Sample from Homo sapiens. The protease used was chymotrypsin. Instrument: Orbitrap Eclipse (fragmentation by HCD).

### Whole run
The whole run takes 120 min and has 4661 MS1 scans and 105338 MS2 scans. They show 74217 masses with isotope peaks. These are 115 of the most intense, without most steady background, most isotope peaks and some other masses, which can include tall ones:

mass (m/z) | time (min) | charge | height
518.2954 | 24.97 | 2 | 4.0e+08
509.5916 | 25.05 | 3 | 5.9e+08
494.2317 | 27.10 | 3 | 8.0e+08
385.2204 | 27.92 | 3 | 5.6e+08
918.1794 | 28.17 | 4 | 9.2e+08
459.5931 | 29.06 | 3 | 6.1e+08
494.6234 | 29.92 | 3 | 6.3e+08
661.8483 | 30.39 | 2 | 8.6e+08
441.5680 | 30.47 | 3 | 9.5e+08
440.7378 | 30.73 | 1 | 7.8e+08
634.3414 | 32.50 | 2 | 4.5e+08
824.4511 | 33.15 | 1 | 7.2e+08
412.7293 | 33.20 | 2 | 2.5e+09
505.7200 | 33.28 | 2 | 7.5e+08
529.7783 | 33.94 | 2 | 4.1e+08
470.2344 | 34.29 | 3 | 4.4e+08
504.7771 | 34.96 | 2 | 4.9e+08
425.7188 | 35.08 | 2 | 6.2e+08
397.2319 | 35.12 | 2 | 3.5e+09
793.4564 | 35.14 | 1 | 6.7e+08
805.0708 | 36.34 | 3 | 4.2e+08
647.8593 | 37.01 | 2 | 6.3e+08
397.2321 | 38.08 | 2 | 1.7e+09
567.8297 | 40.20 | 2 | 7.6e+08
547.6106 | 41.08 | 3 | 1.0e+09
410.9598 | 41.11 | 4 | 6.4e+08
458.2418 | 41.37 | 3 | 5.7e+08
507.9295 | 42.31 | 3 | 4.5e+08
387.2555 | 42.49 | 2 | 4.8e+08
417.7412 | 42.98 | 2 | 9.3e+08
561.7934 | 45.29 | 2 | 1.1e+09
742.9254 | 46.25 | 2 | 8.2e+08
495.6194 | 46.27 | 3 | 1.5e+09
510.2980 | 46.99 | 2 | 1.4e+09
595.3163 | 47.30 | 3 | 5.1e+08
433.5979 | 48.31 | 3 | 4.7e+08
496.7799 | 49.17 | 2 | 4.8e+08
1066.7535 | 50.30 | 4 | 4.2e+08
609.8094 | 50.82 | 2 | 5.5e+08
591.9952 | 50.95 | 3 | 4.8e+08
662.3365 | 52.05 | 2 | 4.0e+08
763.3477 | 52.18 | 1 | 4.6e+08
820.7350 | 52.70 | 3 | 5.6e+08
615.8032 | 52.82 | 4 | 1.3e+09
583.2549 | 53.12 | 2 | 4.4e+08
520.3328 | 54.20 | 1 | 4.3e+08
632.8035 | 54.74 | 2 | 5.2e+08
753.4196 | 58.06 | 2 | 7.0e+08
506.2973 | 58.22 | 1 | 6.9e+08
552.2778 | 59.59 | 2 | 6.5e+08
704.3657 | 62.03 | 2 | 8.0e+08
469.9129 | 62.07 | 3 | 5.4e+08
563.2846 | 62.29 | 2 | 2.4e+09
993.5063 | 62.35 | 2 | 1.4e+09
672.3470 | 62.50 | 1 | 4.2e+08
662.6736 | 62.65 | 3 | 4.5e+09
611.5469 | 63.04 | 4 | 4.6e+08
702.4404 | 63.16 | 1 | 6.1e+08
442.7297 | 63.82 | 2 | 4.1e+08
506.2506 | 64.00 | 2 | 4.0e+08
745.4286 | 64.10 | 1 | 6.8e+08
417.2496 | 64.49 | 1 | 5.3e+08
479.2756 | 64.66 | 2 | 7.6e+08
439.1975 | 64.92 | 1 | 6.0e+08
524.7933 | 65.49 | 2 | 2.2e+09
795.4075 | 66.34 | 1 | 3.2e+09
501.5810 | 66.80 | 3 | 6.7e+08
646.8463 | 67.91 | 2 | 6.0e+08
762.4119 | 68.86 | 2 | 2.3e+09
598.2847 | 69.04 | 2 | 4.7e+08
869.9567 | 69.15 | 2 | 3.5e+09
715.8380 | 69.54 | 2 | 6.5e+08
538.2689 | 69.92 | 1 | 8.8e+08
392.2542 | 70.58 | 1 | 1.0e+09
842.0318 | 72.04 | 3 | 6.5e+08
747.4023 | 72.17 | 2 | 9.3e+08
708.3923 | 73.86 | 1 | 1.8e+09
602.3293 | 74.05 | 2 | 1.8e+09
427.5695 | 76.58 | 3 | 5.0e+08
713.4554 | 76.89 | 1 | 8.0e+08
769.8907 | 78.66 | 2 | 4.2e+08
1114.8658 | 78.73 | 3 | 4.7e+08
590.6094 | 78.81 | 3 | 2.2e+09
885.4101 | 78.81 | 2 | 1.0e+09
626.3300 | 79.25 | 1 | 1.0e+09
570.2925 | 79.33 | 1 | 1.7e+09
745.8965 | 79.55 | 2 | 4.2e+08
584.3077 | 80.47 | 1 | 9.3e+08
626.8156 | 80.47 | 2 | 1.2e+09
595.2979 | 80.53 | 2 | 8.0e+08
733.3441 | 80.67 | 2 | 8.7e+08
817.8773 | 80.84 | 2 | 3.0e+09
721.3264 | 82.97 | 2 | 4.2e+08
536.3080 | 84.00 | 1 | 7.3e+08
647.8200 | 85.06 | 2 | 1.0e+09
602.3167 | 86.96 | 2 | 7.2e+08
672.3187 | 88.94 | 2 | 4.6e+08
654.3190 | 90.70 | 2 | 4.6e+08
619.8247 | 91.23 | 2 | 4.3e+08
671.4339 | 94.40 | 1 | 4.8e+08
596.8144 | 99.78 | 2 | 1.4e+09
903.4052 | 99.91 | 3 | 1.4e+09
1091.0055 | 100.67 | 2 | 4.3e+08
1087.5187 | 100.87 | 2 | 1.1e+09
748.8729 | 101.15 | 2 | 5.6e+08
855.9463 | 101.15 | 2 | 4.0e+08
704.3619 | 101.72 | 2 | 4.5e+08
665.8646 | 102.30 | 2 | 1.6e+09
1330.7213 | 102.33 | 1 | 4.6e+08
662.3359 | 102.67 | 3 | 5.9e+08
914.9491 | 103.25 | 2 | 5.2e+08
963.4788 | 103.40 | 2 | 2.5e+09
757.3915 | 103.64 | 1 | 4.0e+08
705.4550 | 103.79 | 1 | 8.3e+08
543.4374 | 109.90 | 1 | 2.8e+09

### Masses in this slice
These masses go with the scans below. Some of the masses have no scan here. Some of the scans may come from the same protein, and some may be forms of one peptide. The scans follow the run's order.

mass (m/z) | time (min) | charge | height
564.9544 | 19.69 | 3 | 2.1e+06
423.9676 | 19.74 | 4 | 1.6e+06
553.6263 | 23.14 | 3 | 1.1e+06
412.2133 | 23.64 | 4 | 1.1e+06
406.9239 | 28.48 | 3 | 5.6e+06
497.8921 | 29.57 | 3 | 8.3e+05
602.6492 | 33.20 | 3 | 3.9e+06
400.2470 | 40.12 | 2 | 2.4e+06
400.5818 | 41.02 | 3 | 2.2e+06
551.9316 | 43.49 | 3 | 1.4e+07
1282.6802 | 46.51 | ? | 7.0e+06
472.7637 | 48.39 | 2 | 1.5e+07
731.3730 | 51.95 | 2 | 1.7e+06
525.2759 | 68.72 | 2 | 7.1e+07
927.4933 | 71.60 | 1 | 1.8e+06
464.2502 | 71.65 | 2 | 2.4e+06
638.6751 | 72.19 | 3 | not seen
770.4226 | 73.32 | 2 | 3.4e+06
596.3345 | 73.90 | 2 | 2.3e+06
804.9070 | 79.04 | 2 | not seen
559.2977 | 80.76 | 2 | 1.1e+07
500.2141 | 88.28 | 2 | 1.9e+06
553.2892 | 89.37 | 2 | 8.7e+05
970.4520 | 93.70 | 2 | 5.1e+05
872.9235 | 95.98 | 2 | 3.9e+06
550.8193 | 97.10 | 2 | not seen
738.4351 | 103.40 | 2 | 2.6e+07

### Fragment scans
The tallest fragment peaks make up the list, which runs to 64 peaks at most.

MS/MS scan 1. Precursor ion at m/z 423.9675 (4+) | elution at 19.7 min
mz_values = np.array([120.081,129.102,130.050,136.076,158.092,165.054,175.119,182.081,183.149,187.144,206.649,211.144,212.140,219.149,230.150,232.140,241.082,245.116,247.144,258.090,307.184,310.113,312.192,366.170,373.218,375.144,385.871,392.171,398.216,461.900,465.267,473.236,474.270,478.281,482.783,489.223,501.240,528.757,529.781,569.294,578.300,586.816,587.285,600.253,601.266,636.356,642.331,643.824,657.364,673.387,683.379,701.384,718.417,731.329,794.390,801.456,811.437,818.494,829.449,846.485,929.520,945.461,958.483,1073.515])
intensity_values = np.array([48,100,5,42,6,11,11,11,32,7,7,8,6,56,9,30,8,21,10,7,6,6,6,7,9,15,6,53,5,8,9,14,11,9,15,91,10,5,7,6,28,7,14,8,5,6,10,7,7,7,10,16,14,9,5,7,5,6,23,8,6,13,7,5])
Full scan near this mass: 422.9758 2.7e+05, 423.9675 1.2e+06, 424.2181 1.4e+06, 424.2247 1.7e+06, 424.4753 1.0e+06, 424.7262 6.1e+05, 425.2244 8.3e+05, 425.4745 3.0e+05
Sequence: FVKVRDTTQEPC(cam)GR
Estimated probability: 0.99
Alternatives: none
Source protein: Ankyrin-2 (ANK2, Q01484)
Annotation: y(4) at 489.223, a(2) at 219.149, y(3) at 392.171, Imm-F at 120.081, y(2) at 232.140, b(7)-NH3 at 829.449, y(4) 2+ at 245.116, y(3)-NH3 at 375.144, b(8) 2+ at 474.270, y(1) at 175.119, b(2) at 247.144, b(6) 2+ at 373.218, b(8)-H2O 2+ at 465.267, b(7) at 846.485, y(5)-H2O at 600.253, b(9)-NH3 2+ at 529.781, int(PC(cam)) at 258.090, b(8)-H2O at 929.520, y(1)-NH3 at 158.092

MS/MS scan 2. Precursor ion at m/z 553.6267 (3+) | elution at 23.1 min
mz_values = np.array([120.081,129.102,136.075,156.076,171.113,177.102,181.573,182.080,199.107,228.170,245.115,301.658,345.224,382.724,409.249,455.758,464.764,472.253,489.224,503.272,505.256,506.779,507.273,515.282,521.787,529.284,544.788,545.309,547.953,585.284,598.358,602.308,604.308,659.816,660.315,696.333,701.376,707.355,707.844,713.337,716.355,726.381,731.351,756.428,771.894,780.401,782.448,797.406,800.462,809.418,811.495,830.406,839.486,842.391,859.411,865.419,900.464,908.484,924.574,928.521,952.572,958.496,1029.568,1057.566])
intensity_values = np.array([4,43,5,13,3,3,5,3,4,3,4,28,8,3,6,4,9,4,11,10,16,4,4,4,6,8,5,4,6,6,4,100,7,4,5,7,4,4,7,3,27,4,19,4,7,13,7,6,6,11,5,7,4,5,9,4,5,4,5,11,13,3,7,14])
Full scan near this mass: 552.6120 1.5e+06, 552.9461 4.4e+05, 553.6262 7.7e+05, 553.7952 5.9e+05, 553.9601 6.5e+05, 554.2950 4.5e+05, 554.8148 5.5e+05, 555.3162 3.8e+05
Sequence: VKVRDTTQEPC(cam)GRL
Estimated probability: 0.99
Alternatives: none
Source protein: Ankyrin-2 (ANK2, Q01484)
Annotation: y(5) at 602.308, y(5) 2+ at 301.658, y(12) 2+ at 716.355, y(6) at 731.351, y(4) at 505.256, b(9) at 1057.566, y(13) 2+ at 780.401, b(8) at 928.521, b(8) 2+ at 464.764, y(7) at 859.411, y(3) at 345.224, b(9) 2+ at 529.284, y(12)-NH3 2+ at 707.844, a(9) at 1029.568, b(7)-H2O at 782.448, y(13)-NH3 2+ at 771.894, b(7) at 800.462, precursor-NH3 3+ at 547.953, y(5)-NH3 at 585.284, b(8)-H2O 2+ at 455.758, y(12)-H2O 2+ at 707.355, int(VRDT) at 472.253, b(2) at 228.170, y(6)-H2O at 713.337

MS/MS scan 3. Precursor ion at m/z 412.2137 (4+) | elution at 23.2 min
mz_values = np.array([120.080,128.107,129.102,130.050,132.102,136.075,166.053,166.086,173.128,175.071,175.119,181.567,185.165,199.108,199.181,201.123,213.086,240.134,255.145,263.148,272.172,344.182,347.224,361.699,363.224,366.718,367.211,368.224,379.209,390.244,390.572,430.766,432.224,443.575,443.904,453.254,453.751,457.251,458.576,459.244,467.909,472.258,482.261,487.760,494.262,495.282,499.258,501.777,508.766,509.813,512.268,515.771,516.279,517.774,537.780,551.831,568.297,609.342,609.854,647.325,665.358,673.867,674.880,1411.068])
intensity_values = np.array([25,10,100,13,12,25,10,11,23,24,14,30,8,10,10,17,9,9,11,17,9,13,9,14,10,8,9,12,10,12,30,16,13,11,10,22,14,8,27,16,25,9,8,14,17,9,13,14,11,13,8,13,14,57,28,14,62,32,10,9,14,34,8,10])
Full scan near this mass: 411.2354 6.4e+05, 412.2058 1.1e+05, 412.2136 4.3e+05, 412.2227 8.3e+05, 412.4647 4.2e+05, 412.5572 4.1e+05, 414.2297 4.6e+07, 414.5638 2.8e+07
Sequence: DSPEDLEKKRIC(cam)R
Estimated probability: 0.99
Alternatives: none
Source protein: Ankyrin-2 (ANK2, Q01484)
Annotation: y(10) 2+ at 673.867, y(9) 2+ at 609.342, a(2) at 175.071, y(6) 2+ at 430.766, y(11) 4+ at 361.699, y(8) 2+ at 551.831, y(10)-NH3 2+ at 665.358, y(1) at 175.119, y(8) 3+ at 368.224, y(7) 2+ at 495.282, y(5) 2+ at 366.718

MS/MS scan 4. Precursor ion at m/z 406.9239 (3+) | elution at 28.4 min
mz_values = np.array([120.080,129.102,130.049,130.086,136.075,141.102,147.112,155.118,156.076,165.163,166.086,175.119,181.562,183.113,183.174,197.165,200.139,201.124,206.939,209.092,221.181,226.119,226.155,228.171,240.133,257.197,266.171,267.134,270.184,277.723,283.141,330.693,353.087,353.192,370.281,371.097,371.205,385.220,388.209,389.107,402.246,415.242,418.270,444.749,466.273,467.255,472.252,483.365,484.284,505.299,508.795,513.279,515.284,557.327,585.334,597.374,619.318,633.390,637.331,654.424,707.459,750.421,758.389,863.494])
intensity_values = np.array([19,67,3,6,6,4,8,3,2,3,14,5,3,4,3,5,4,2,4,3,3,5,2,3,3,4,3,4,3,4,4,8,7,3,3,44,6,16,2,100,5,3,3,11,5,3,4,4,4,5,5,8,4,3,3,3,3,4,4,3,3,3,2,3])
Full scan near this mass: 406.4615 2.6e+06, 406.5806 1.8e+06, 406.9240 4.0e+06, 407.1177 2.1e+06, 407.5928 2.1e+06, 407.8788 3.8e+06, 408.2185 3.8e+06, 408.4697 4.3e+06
Sequence: VKKILGNKATF
Estimated probability: 0.90
Alternatives: none
Source protein: Ankyrin-2 (ANK2, Q01484) (or a close relative)
Annotation: Imm-F at 120.080, y(1) at 166.086, y(2) at 267.134, y(6) at 637.331, b(2) at 228.171, y(7) at 750.421, y(8) at 863.494, y(6)-H2O at 619.318

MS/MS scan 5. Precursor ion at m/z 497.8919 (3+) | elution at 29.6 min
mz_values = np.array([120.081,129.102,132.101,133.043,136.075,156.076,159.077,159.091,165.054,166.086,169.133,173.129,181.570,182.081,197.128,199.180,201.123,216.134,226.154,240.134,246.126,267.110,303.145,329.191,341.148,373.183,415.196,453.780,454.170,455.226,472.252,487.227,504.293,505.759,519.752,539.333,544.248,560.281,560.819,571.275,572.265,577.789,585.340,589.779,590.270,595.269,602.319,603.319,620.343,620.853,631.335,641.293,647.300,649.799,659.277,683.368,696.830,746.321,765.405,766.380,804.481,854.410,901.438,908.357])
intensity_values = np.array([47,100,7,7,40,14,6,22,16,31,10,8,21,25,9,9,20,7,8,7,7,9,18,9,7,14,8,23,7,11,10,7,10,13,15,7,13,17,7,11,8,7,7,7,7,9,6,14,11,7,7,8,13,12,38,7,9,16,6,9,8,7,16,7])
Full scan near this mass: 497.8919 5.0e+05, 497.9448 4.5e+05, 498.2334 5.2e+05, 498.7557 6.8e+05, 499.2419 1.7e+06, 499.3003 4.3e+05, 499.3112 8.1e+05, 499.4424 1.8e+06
Sequence: RSENGDSWKEHF
Estimated probability: 0.99
Alternatives: none
Source protein: Ankyrin-2 (ANK2, Q01484)
Annotation: Imm-F at 120.081, b(6) at 659.277, y(1) at 166.086, Imm-W at 159.091, y(2) at 303.145, y(4) at 560.281, b(3) at 373.183, b(5) at 544.248, b(10) 2+ at 595.269, b(4) at 487.227

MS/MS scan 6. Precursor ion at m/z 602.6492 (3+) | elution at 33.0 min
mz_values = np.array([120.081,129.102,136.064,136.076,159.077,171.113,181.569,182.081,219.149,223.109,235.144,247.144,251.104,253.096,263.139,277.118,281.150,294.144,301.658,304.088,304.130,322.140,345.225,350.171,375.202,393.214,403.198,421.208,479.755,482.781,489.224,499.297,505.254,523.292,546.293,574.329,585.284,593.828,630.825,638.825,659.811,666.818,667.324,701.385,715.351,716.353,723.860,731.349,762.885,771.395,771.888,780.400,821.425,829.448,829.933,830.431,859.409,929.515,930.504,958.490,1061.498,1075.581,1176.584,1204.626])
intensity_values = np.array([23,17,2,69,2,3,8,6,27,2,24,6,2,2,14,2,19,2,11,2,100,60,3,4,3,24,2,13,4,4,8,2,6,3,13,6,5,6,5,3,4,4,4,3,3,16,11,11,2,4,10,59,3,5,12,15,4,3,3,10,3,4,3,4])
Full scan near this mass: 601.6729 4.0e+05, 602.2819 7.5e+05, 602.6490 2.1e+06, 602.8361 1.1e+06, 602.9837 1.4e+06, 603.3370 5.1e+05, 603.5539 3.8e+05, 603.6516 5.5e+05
Against scan 1, this peptide measures about 113.08 Da heavier. Recurring here: that scan's b(2). Shifted by that mass, divided by the ion's charge: that scan's y(2) to 345.225 (y(3) here), y(3) to 505.254 (y(4) here), y(4) 2+ to 301.658 (y(5) 2+ here).
Sequence: FVKVRDTTQEPC(cam)GRL
Estimated probability: 0.99
Alternatives: none
Source protein: Ankyrin-2 (ANK2, Q01484)
Annotation: y(13) 2+ at 780.400, a(2) at 219.149, Imm-F at 120.081, y(12) 2+ at 716.353, y(14) 2+ isotope at 830.431, y(14) 2+ at 829.933, y(5) 2+ at 301.658, y(6) at 731.349, y(13)-NH3 2+ at 771.888, y(4) at 505.254, b(2) at 247.144, y(5)-NH3 at 585.284, b(7)-NH3 at 829.448, b(9) at 1075.581, y(7) at 859.409, y(11) 2+ isotope at 667.324, y(11) 2+ at 666.818, y(13)-H2O 2+ at 771.395, b(10) at 1204.626, y(3) at 345.225, y(14)-NH3 2+ at 821.425, b(8)-H2O at 929.515, y(9) at 1061.498, b(8)-NH3 at 930.504, int(KVRD) at 499.297

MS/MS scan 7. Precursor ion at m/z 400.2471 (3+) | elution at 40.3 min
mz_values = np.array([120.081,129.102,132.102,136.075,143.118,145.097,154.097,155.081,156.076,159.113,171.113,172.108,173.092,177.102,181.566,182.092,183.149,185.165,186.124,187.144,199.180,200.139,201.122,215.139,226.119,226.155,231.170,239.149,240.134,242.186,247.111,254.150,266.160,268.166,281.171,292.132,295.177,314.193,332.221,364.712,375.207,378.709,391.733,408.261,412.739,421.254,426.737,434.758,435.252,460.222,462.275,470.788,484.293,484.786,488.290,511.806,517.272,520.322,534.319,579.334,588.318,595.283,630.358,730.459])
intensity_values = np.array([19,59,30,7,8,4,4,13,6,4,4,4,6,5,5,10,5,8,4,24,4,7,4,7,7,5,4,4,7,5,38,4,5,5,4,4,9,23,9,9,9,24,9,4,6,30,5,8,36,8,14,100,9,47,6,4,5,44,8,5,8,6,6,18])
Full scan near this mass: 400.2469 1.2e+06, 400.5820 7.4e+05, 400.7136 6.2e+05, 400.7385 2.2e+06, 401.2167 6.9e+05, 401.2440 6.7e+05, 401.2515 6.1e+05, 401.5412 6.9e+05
Sequence: RGKERELVVL
Estimated probability: 0.95
Alternatives: none
Source protein: Ankyrin-2 (ANK2, Q01484)
Annotation: b(8) 2+ at 484.786, b(7) 2+ at 435.252, y(1) at 132.102, b(6) 2+ at 378.709, b(9) 2+ at 534.319, b(7)-NH3 2+ at 426.737, y(2) at 231.170

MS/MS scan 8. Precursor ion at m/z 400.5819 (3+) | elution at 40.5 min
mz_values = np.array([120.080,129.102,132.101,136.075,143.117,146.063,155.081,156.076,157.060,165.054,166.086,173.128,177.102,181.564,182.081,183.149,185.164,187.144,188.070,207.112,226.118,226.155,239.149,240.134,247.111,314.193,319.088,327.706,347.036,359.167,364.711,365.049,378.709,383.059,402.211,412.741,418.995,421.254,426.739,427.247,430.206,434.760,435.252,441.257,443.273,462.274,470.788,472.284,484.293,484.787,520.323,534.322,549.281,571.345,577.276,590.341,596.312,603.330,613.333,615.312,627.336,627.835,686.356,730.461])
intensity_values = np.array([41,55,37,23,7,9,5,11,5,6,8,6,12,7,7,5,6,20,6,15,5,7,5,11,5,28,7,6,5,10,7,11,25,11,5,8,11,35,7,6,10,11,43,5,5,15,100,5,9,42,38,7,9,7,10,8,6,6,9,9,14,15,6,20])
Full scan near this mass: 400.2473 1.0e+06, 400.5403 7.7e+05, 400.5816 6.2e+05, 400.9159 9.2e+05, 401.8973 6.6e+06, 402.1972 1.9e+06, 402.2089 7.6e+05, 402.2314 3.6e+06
Sequence: RGKERELVVL at M+1
Estimated probability: 0.99
Alternatives: none
Source protein: Ankyrin-2 (ANK2, Q01484)
Annotation: b(7) 2+ at 435.252, b(8) 2+ at 484.787, y(1) at 132.101, b(5) 2+ at 314.193, b(6) 2+ at 378.709, b(9) 2+ at 534.322, b(7)-NH3 2+ at 426.739

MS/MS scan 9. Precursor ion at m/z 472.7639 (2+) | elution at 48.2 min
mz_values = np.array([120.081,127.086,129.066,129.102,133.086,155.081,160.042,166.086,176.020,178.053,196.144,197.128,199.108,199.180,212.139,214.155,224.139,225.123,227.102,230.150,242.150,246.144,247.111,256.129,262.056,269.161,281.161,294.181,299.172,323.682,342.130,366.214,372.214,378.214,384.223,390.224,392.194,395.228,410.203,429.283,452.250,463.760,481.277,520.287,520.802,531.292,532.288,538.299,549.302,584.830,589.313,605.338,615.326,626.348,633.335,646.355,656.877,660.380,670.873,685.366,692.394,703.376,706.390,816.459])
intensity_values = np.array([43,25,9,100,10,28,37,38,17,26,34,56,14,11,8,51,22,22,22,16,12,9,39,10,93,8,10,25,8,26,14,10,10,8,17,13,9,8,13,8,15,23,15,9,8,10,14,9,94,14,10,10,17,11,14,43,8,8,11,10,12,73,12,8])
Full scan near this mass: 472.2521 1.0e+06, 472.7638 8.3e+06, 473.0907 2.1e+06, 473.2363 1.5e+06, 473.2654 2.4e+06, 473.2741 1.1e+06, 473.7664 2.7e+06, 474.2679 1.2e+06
Sequence: QLGPPGTKF
Estimated probability: 0.99
Alternatives: none
Source protein: Ankyrin-2 (ANK2, Q01484)
Annotation: y(5) at 549.302, y(7) at 703.376, a(2) at 214.155, Imm-F at 120.081, y(6) at 646.355, y(1) at 166.086, int(GP) at 155.081, y(6) 2+ at 323.682, int(GP-CO) at 127.086, y(2) at 294.181, precursor-H2O 2+ at 463.760, b(2)-H2O at 224.139, b(2)-NH3 at 225.123, int(PGTK) at 384.223, int(TK) at 230.150, y(4) at 452.250, int(PPGTK) at 481.277, b(6)-H2O at 532.288, b(7)-H2O at 633.335, b(8) 2+ at 390.224, b(2) at 242.150, y(7)-H2O at 685.366, b(3)-H2O at 281.161, int(PGT) at 256.129, y(5)-H2O at 531.292, int(TK-H2O) at 212.139, b(3) at 299.172, y(8) at 816.459, b(4)-H2O at 378.214, y(3) at 395.228

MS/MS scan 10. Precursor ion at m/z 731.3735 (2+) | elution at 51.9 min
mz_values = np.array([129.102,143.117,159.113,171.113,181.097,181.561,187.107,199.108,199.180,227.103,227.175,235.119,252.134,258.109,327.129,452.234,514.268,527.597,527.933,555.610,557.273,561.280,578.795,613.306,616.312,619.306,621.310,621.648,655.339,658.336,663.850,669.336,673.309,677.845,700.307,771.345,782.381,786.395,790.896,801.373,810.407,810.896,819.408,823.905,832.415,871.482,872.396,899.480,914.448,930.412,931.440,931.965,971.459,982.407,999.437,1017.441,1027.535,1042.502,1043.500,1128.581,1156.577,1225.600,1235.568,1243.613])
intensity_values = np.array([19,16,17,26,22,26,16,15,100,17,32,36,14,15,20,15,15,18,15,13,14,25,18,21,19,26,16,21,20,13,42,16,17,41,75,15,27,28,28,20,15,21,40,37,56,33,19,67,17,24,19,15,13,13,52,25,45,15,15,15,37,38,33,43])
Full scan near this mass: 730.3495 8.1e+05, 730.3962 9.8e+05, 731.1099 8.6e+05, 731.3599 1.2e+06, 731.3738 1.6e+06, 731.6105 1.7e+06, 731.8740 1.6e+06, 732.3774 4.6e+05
Sequence: LIDC(cam)RQIQESVT
Estimated probability: 0.99
Alternatives: none
Source protein: Ankyrin-2 (ANK2, Q01484)
Annotation: a(2) at 199.180, b(7) at 899.480, b(8) at 1027.535, b(10) at 1243.613, b(10)-H2O at 1225.600, b(9) at 1156.577, a(7) at 871.482, y(10) at 1235.568, b(2) at 227.175, b(6) at 786.395, b(10)-H2O 2+ at 613.306, b(9) 2+ at 578.795, b(8) 2+ at 514.268, a(9) at 1128.581, b(5) at 658.336

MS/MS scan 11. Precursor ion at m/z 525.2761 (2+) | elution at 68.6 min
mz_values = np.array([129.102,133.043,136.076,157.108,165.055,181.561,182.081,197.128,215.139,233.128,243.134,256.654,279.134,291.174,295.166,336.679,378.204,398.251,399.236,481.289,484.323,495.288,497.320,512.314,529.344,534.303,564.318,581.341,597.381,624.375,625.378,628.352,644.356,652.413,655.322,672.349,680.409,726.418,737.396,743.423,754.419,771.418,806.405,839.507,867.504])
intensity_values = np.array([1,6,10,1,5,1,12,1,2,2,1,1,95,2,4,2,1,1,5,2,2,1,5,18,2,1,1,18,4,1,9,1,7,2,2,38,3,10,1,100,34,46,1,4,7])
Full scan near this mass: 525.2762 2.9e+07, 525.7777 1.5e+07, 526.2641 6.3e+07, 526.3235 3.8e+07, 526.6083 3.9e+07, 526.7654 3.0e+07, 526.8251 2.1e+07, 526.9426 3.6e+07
Sequence: REIIC(cam)VPY
Estimated probability: 0.50
Alternatives: RELIC(cam)VPY [0.50]
Mass alone cannot separate the I and L versions.
Source protein: Ankyrin-2 (ANK2, Q01484) (or a close relative)
Annotation (top candidate): a(6) at 743.423, y(2) at 279.134, b(6) at 771.418, b(5) at 672.349, b(4) at 512.314, y(1) at 182.081, Imm-Y at 136.076, a(5) at 644.356, Imm-C(cam) at 133.043, b(3) at 399.236, b(5)-NH3 at 655.322, a(4) at 484.323, b(5) 2+ at 336.679, int(EI-CO) at 215.139, y(3) at 378.204, b(4)-NH3 at 495.288, int(EI) at 243.134, int(VP) at 197.128

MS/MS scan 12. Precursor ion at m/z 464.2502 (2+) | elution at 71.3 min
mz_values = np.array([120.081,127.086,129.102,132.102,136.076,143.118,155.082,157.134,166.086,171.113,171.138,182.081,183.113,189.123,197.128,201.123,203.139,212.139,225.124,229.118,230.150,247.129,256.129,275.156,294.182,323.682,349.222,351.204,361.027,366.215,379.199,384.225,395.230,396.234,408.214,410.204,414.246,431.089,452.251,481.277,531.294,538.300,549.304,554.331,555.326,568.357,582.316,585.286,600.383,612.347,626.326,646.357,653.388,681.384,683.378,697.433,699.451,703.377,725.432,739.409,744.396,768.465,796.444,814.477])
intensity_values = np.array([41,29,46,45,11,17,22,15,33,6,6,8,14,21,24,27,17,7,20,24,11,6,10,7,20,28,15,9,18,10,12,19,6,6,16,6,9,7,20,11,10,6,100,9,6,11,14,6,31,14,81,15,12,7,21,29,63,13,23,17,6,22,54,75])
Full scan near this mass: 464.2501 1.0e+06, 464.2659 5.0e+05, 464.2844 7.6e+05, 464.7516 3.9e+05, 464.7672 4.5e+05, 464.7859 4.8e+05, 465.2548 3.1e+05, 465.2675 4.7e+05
Relative to scan 9, the neutral mass is about 17.03 Da lighter. Shared peaks include that scan's y(1), y(2), y(3), y(4), y(5), y(6), y(6) 2+ and y(7). Shifted by that mass: scan 9's b(2) to 225.124.
Sequence: (pyro)-QLGPPGTKF
Estimated probability: 0.99
Alternatives: none
Source protein: Ankyrin-2 (ANK2, Q01484)
Annotation: y(5) at 549.304, Imm-F at 120.081, y(1) at 166.086, y(6) 2+ at 323.682, a(2) at 197.128, y(2) at 294.182, y(4) at 452.251, b(2) at 225.124, int(PGTK) at 384.225, y(6) at 646.357, y(7) at 703.377, b(4) at 379.199, int(PPGTK) at 481.277, int(PGT) at 256.129, y(5)-H2O at 531.294, a(4) at 351.204, y(5) 2+ at 275.156, y(3) at 395.230

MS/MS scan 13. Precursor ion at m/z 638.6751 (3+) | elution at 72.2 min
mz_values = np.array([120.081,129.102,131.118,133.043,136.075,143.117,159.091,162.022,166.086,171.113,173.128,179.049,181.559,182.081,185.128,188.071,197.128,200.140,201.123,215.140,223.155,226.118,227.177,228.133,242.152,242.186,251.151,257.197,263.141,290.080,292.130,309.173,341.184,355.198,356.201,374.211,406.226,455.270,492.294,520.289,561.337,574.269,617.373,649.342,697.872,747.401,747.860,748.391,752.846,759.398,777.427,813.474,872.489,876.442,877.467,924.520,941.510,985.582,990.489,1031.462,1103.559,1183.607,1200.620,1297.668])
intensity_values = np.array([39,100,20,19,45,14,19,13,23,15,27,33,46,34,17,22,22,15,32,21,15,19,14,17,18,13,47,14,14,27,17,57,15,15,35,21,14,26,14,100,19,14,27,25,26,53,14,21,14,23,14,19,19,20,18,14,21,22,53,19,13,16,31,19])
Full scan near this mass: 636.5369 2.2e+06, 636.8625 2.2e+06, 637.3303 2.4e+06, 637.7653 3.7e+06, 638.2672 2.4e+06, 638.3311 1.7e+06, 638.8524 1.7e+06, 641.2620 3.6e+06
Sequence: HLPTAPPPLNEGESLVSR
Estimated probability: 0.99
Alternatives: none
Source protein: Ankyrin-2 (ANK2, Q01484)
Annotation: b(5) at 520.289, b(6) 2+ at 309.173, y(7) at 747.401, y(9) at 990.489, b(2) at 251.151, y(11) at 1200.620, y(13) 2+ at 697.872, y(12) 2+ at 649.342, y(8) at 876.442, y(12) at 1297.668, y(5) at 561.337, y(11)-NH3 at 1183.607, a(2) at 223.155, b(8) 2+ at 406.226, a(5) at 492.294, b(9) at 924.520, y(10) at 1103.559

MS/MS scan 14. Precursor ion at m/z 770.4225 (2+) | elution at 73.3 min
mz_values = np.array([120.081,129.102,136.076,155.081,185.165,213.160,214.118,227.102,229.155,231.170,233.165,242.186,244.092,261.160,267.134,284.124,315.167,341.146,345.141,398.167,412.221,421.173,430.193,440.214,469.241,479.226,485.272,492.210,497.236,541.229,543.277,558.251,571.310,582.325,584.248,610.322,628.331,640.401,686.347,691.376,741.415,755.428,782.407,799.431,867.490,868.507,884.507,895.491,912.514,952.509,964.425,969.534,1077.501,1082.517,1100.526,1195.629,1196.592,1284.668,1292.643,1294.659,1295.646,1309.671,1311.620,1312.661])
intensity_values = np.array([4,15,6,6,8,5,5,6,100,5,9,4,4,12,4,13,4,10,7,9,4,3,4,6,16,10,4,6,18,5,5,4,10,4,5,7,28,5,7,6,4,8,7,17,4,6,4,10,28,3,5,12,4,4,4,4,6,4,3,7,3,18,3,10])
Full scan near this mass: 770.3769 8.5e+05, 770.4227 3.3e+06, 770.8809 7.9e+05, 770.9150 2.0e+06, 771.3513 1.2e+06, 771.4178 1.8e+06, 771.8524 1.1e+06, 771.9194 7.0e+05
Sequence: IKQDSNLIGPEGGVL
Estimated probability: 0.98
Alternatives: none
Source protein: Ankyrin-2 (ANK2, Q01484)
Annotation: b(8) at 912.514, y(7) at 628.331, b(13) at 1309.671, b(7) at 799.431, int(GPE) at 284.124, b(9) at 969.534, b(8)-NH3 at 895.491, y(6) at 571.310, int(GPEG) at 341.146, b(6) at 686.347, b(7)-NH3 at 782.407, y(7)-H2O at 610.322, int(PEGGV) at 440.214, y(2) at 231.170, y(2)-H2O at 213.160, int(GGV) at 214.118, b(4) at 485.272, y(8) at 741.415, int(DSNL) at 430.193, b(11) at 1195.629, int(SNL) at 315.167, b(2) at 242.186, int(EGG) at 244.092, b(9)-NH3 at 952.509, b(13)-NH3 at 1292.643

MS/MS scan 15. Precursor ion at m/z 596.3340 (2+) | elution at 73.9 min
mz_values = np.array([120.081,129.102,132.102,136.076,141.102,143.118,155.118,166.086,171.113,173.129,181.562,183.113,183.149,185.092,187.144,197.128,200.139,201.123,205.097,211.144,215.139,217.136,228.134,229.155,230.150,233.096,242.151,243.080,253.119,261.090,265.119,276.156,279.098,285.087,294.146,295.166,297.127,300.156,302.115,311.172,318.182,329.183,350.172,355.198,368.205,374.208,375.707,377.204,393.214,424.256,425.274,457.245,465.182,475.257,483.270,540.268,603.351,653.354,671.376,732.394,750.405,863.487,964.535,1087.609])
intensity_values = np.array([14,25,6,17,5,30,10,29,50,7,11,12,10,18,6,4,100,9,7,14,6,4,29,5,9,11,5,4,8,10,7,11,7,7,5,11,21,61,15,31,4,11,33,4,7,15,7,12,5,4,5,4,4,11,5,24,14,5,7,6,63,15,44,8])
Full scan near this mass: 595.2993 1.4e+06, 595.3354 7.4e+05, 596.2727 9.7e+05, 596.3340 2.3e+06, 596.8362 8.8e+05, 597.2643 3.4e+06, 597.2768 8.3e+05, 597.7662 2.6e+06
Sequence: NITLPIYTKE
Estimated probability: 0.99
Alternatives: none
Source protein: Ankyrin-2 (ANK2, Q01484)
Annotation: a(2) at 200.139, y(6) at 750.405, y(8) at 964.535, b(3)-H2O at 311.172, b(2) at 228.134, y(4) at 540.268, Imm-Y at 136.076, int(PIY) at 374.208, y(7) at 863.487, int(PIYTK) at 603.351, y(3) at 377.204, int(PIYT) at 475.257, b(3) at 329.183, y(2) at 276.156, y(6) 2+ at 375.707, y(6)-H2O at 732.394, int(ITLP) at 425.274, int(YTK) at 393.214, y(5) at 653.354, b(4)-H2O at 424.256

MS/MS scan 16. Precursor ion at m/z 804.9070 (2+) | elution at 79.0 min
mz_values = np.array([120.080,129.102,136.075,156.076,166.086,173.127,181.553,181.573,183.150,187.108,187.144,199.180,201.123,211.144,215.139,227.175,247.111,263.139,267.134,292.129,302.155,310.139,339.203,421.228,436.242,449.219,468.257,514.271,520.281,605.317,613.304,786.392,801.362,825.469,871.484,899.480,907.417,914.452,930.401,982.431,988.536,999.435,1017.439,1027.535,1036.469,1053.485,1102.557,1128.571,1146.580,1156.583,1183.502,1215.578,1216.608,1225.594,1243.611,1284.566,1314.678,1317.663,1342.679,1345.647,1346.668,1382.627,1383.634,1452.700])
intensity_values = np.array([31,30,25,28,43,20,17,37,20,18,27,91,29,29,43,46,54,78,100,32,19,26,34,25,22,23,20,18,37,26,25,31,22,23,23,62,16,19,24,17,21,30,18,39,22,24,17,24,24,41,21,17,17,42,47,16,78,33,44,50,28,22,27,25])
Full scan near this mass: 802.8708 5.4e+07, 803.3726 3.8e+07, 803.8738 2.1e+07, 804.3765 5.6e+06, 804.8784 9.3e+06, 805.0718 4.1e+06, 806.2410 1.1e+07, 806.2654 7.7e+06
Compared with scan 10, this peptide measures about 147.07 Da heavier. Recurring here: that scan's b(2), b(6), b(7), b(8), b(8) 2+, b(9) and b(10). Shifted by that mass: scan 10's y(10) to 1382.627 (y(11) here).
Sequence: LIDC(cam)RQIQESVTF
Estimated probability: 0.99
Alternatives: none
Source protein: Ankyrin-2 (ANK2, Q01484)
Annotation: y(2) at 267.134, a(2) at 199.180, a(11) at 1314.678, b(7) at 899.480, b(10) at 1243.611, b(2) at 227.175, b(11) at 1342.679, y(1) at 166.086, b(10)-H2O at 1225.594, b(9) at 1156.583, b(8) at 1027.535, Imm-F at 120.080, b(6) at 786.392, y(11) isotope at 1383.634, b(10)-H2O 2+ at 613.304, a(7) at 871.484, y(11) at 1382.627, b(8) 2+ at 514.271

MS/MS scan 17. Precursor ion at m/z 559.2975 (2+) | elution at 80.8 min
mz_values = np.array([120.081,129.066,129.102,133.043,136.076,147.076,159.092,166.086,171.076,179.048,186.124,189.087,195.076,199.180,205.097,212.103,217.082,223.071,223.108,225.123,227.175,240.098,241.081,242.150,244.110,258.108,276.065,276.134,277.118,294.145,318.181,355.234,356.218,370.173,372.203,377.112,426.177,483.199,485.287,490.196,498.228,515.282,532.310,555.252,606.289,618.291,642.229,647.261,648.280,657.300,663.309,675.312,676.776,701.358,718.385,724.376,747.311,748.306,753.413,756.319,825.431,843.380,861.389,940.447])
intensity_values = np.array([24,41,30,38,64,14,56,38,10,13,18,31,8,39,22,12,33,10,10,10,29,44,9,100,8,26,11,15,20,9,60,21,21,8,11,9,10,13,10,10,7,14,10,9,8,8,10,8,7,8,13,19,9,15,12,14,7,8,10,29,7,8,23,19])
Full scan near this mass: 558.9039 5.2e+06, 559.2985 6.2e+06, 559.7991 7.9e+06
Sequence: LIEVGPSGAQF
Estimated probability: 0.99
Alternatives: none
Source protein: Ankyrin-2 (ANK2, Q01484)
Annotation: a(2) at 199.180, y(1) at 166.086, b(2) at 227.175, Imm-F at 120.081, b(3) at 356.218, y(2)-NH3 at 277.118, y(2)-H2O at 276.134, y(7) at 663.309, b(8) at 753.413, y(2) at 294.145, y(6) at 606.289

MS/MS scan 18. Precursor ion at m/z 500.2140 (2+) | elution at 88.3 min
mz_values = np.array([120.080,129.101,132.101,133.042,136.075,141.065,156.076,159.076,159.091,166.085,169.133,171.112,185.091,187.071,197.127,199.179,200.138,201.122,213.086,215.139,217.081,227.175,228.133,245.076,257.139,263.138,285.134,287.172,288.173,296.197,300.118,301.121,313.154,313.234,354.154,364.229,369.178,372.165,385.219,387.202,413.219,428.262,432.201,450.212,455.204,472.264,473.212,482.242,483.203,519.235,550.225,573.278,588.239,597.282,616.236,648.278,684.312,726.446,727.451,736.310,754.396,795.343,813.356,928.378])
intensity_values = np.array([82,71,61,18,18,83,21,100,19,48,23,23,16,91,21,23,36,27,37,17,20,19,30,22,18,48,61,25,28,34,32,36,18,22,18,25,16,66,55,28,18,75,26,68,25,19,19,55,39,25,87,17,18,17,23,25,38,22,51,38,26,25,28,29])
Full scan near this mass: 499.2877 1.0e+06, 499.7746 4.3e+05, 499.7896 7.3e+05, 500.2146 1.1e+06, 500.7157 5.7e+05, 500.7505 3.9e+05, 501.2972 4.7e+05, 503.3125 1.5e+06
Sequence: ADESFHFF
Estimated probability: 0.99
Alternatives: none
Source protein: Ankyrin-2 (ANK2, Q01484)
Annotation: a(2) at 159.076, b(2) at 187.071, Imm-F at 120.080, y(3) at 450.212, int(SFH) at 372.165, y(1) at 166.085, y(5) at 684.312, y(7) at 928.378, y(6) at 813.356, y(3)-H2O at 432.201, y(6)-H2O at 795.343, int(SFHF) at 519.235, int(SFH-H2O) at 354.154, y(2) at 313.154, y(4) at 597.282

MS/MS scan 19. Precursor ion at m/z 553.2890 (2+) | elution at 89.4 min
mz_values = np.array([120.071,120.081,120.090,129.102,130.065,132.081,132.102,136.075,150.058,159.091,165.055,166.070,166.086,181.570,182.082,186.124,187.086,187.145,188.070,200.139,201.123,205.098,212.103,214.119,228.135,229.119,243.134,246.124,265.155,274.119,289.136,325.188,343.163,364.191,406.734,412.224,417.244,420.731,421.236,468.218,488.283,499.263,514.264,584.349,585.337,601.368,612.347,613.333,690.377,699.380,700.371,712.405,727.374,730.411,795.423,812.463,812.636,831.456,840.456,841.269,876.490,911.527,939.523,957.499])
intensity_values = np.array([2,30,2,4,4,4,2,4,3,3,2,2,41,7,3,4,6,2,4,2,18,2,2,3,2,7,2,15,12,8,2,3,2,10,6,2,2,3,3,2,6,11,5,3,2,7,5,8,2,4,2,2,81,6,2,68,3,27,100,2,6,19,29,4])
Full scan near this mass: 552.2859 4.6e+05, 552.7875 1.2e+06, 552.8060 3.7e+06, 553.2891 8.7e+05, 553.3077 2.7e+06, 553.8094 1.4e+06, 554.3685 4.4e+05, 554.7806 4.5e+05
Sequence: SWTELAREL at M+1
Estimated probability: 0.90
Alternatives: none
Source protein: Ankyrin-2 (ANK2, Q01484) (or a close relative)
Annotation: y(7) at 831.456, a(2) at 246.124, b(2) at 274.119, y(5) at 601.368, y(4) at 488.283, y(6) at 730.411, Imm-W at 159.091, y(1) at 132.102, y(2)-H2O at 243.134, y(6)-H2O at 712.405, y(3) at 417.244

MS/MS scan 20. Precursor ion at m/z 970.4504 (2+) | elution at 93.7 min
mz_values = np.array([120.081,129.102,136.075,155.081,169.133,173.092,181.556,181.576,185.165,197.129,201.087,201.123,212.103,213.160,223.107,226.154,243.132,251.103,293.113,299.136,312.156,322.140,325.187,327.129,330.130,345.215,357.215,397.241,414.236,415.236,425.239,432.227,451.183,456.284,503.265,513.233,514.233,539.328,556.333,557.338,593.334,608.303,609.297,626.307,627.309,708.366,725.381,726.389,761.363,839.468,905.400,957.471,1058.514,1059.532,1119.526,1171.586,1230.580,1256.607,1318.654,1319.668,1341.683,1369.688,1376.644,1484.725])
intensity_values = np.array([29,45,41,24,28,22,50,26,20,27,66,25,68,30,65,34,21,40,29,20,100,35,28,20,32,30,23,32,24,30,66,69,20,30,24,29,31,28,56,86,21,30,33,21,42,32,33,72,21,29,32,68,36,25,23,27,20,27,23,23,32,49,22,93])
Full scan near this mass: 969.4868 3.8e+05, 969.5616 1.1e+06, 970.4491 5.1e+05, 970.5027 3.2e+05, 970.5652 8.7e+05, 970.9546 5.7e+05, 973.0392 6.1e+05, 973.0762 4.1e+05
Sequence: SYAEIEQTITLDHSEGF
Estimated probability: 0.90
Alternatives: none
Source protein: Ankyrin-2 (ANK2, Q01484)
Annotation: y(2) at 223.107, Imm-Y at 136.075, b(2) at 251.103, b(3) at 322.140, y(8) at 905.400, Imm-F at 120.081, y(10) at 1119.526, y(12) at 1376.644, b(4) at 451.183
Probably mixed in: AEEYEFLTPVEEAPKGM (2+), giving b(2) at 201.087, b(3) at 330.130, y(4) at 432.227, y(5) at 503.265, y(9) at 957.471, y(10) at 1058.514

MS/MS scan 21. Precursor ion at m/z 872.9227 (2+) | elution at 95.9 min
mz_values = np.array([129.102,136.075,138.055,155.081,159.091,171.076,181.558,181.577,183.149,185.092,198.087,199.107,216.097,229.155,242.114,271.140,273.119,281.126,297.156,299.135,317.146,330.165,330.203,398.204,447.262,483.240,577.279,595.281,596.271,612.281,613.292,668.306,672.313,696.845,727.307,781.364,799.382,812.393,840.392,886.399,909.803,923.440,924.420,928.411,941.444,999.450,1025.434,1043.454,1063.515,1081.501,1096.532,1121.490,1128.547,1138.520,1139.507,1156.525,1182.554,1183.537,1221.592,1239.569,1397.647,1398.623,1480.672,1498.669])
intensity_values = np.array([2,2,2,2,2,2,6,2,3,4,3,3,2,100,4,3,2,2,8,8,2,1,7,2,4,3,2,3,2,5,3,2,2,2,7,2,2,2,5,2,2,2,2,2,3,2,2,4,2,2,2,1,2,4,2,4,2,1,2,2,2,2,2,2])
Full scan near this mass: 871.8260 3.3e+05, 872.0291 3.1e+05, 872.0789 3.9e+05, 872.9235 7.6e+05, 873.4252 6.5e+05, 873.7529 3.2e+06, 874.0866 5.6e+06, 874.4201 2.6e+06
Sequence: GGTTPAQWEDITGTTPL
Estimated probability: 0.99
Alternatives: none
Source protein: Ankyrin-2 (ANK2, Q01484)
Annotation: y(2) at 229.155, int(PAQ) at 297.156, b(4)-H2O at 299.135, int(PAQWED) at 727.307, y(3) at 330.203, int(PAQWE) at 612.281, b(10) at 1043.454, b(11) at 1156.525, b(11)-H2O at 1138.520, b(7)-H2O at 595.281, int(TP) at 199.107, b(7) at 613.292, b(3)-H2O at 198.087, b(9) at 928.411, b(8) at 799.382, b(15)-H2O at 1498.669, b(7)-NH3 at 596.271, b(3) at 216.097, b(14)-H2O at 1397.647, Imm-W at 159.091, b(11)-NH3 at 1139.507, b(4) at 317.146, int(TPAQ) at 398.204, b(10)-H2O at 1025.434, b(8)-H2O at 781.364, b(12)-H2O at 1239.569, b(14)-NH3 at 1398.623, int(DIT) at 330.165

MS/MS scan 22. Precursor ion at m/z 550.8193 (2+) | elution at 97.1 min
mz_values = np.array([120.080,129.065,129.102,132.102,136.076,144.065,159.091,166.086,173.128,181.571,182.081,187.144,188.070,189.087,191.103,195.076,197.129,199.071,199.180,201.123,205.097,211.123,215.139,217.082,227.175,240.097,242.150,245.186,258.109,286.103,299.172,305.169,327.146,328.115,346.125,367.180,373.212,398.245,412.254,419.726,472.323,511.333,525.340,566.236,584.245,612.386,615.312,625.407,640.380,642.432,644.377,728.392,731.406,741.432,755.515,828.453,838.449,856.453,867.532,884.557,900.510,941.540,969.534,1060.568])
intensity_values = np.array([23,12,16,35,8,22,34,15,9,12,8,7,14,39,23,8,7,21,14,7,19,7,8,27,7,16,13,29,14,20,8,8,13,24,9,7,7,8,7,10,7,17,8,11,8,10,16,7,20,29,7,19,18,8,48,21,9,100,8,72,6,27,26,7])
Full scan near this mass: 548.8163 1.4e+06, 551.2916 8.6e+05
Sequence: DTEIRLQLL
Estimated probability: 0.99
Alternatives: none
Source protein: Phosphatidylinositol 4-phosphate 3-kinase C2 domain-containing subunit alpha (PIK3C2A, O00443)
Annotation: b(7) at 856.453, y(7) at 884.557, y(6) at 755.515, a(2) at 189.087, y(1) at 132.102, y(2) at 245.186, y(5) at 642.432, b(2) at 217.082, a(8) at 941.540, b(8) at 969.534, b(3)-H2O at 328.115, a(7) at 828.453, b(2)-H2O at 199.071, b(6) at 728.392, int(IRLQ) at 511.333, b(5) at 615.312, int(LQ) at 242.150, b(7)-H2O 2+ at 419.726, b(7)-H2O at 838.449, b(3) at 346.125, y(7)-NH3 at 867.532, y(5)-NH3 at 625.407, y(2)-H2O at 227.175

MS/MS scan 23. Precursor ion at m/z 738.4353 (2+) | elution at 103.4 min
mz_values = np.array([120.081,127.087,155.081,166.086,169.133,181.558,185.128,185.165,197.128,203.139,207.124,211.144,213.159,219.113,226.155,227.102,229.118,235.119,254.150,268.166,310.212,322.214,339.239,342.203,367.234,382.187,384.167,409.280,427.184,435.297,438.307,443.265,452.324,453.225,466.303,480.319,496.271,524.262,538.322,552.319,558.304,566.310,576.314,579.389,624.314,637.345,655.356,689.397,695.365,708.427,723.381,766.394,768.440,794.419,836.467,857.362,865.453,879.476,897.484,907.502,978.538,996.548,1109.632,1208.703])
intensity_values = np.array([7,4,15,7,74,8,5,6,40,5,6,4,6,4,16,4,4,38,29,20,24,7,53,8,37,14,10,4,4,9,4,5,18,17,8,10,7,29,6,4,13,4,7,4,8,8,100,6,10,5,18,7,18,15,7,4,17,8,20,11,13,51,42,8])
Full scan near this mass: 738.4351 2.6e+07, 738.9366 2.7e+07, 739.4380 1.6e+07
Sequence: LGPVIVEIPHFAAL
Estimated probability: 0.99
Alternatives: none
Source protein: Ankyrin-2 (ANK2, Q01484)
Annotation: y(6) at 655.356, a(4) at 339.239, y(9) at 996.548, y(10) at 1109.632, b(4) at 367.234, int(GPV) at 254.150, int(PHFAA) at 524.262, int(PVI) at 310.212, b(3) at 268.166, y(8) at 897.484, a(5) at 452.324, y(7) at 768.440, int(PHFA) at 453.225, int(PHF) at 382.187, y(5) at 558.304, y(9)-H2O at 978.538, b(5) at 480.319, int(IVE) at 342.203, y(11) at 1208.703, y(8)-H2O at 879.476, Imm-F at 120.081, int(PVIVE) at 538.322, y(2)-H2O at 185.128, b(7) at 708.427, y(2) at 203.139, b(6) at 579.389, int(PVIV) at 409.280

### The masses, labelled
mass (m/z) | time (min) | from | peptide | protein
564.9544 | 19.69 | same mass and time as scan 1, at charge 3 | FVKVRDTTQEPC(cam)GR | ANK2
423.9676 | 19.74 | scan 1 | FVKVRDTTQEPC(cam)GR | ANK2
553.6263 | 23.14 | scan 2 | VKVRDTTQEPC(cam)GRL | ANK2
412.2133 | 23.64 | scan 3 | DSPEDLEKKRIC(cam)R | ANK2
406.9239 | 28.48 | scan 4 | VKKILGNKATF | ANK2 (or a close relative)
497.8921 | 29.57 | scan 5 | RSENGDSWKEHF | ANK2
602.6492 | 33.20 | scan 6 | FVKVRDTTQEPC(cam)GRL | ANK2
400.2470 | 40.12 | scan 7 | RGKERELVVL | ANK2
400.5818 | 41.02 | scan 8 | RGKERELVVL at M+1 | ANK2
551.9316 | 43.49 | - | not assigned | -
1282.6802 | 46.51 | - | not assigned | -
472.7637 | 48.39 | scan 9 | QLGPPGTKF | ANK2
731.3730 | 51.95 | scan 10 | LIDC(cam)RQIQESVT | ANK2
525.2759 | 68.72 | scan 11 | REIIC(cam)VPY (I or L uncertain) | ANK2 (or a close relative)
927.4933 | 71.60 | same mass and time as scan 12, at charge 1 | (pyro)-QLGPPGTKF | ANK2
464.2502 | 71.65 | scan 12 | (pyro)-QLGPPGTKF | ANK2
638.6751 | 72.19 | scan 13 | HLPTAPPPLNEGESLVSR | ANK2
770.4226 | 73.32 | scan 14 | IKQDSNLIGPEGGVL | ANK2
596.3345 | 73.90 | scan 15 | NITLPIYTKE | ANK2
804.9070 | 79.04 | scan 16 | LIDC(cam)RQIQESVTF | ANK2
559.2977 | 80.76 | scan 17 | LIEVGPSGAQF | ANK2
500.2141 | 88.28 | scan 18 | ADESFHFF | ANK2
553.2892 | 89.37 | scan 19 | SWTELAREL at M+1 | ANK2 (or a close relative)
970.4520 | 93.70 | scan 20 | SYAEIEQTITLDHSEGF | ANK2
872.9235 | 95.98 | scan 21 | GGTTPAQWEDITGTTPL | ANK2
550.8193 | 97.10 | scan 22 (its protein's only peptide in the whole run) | DTEIRLQLL | PIK3C2A (rests on one peptide)
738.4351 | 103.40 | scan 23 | LGPVIVEIPHFAAL | ANK2

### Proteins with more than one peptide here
- Scans 1, 2, 3, 4, 5, 6, 7, 8, 9, 10, 11, 12, 13, 14, 15, 16, 17, 18, 19, 20, 21 and 23: 20 peptides of Ankyrin-2 (ANK2, Q01484). These scans cover residues 1030-1040, 1045-1062, 1065-1109, 1129-1141, 1157-1171, 1206-1216, 1266-1282, 1301-1313, 1319-1326, 1414-1428, 1449-1458, 3125-3132, 3583-3591 and 3663-3679 of its 3957 residues. 3 of the peptides could also come from a close relative.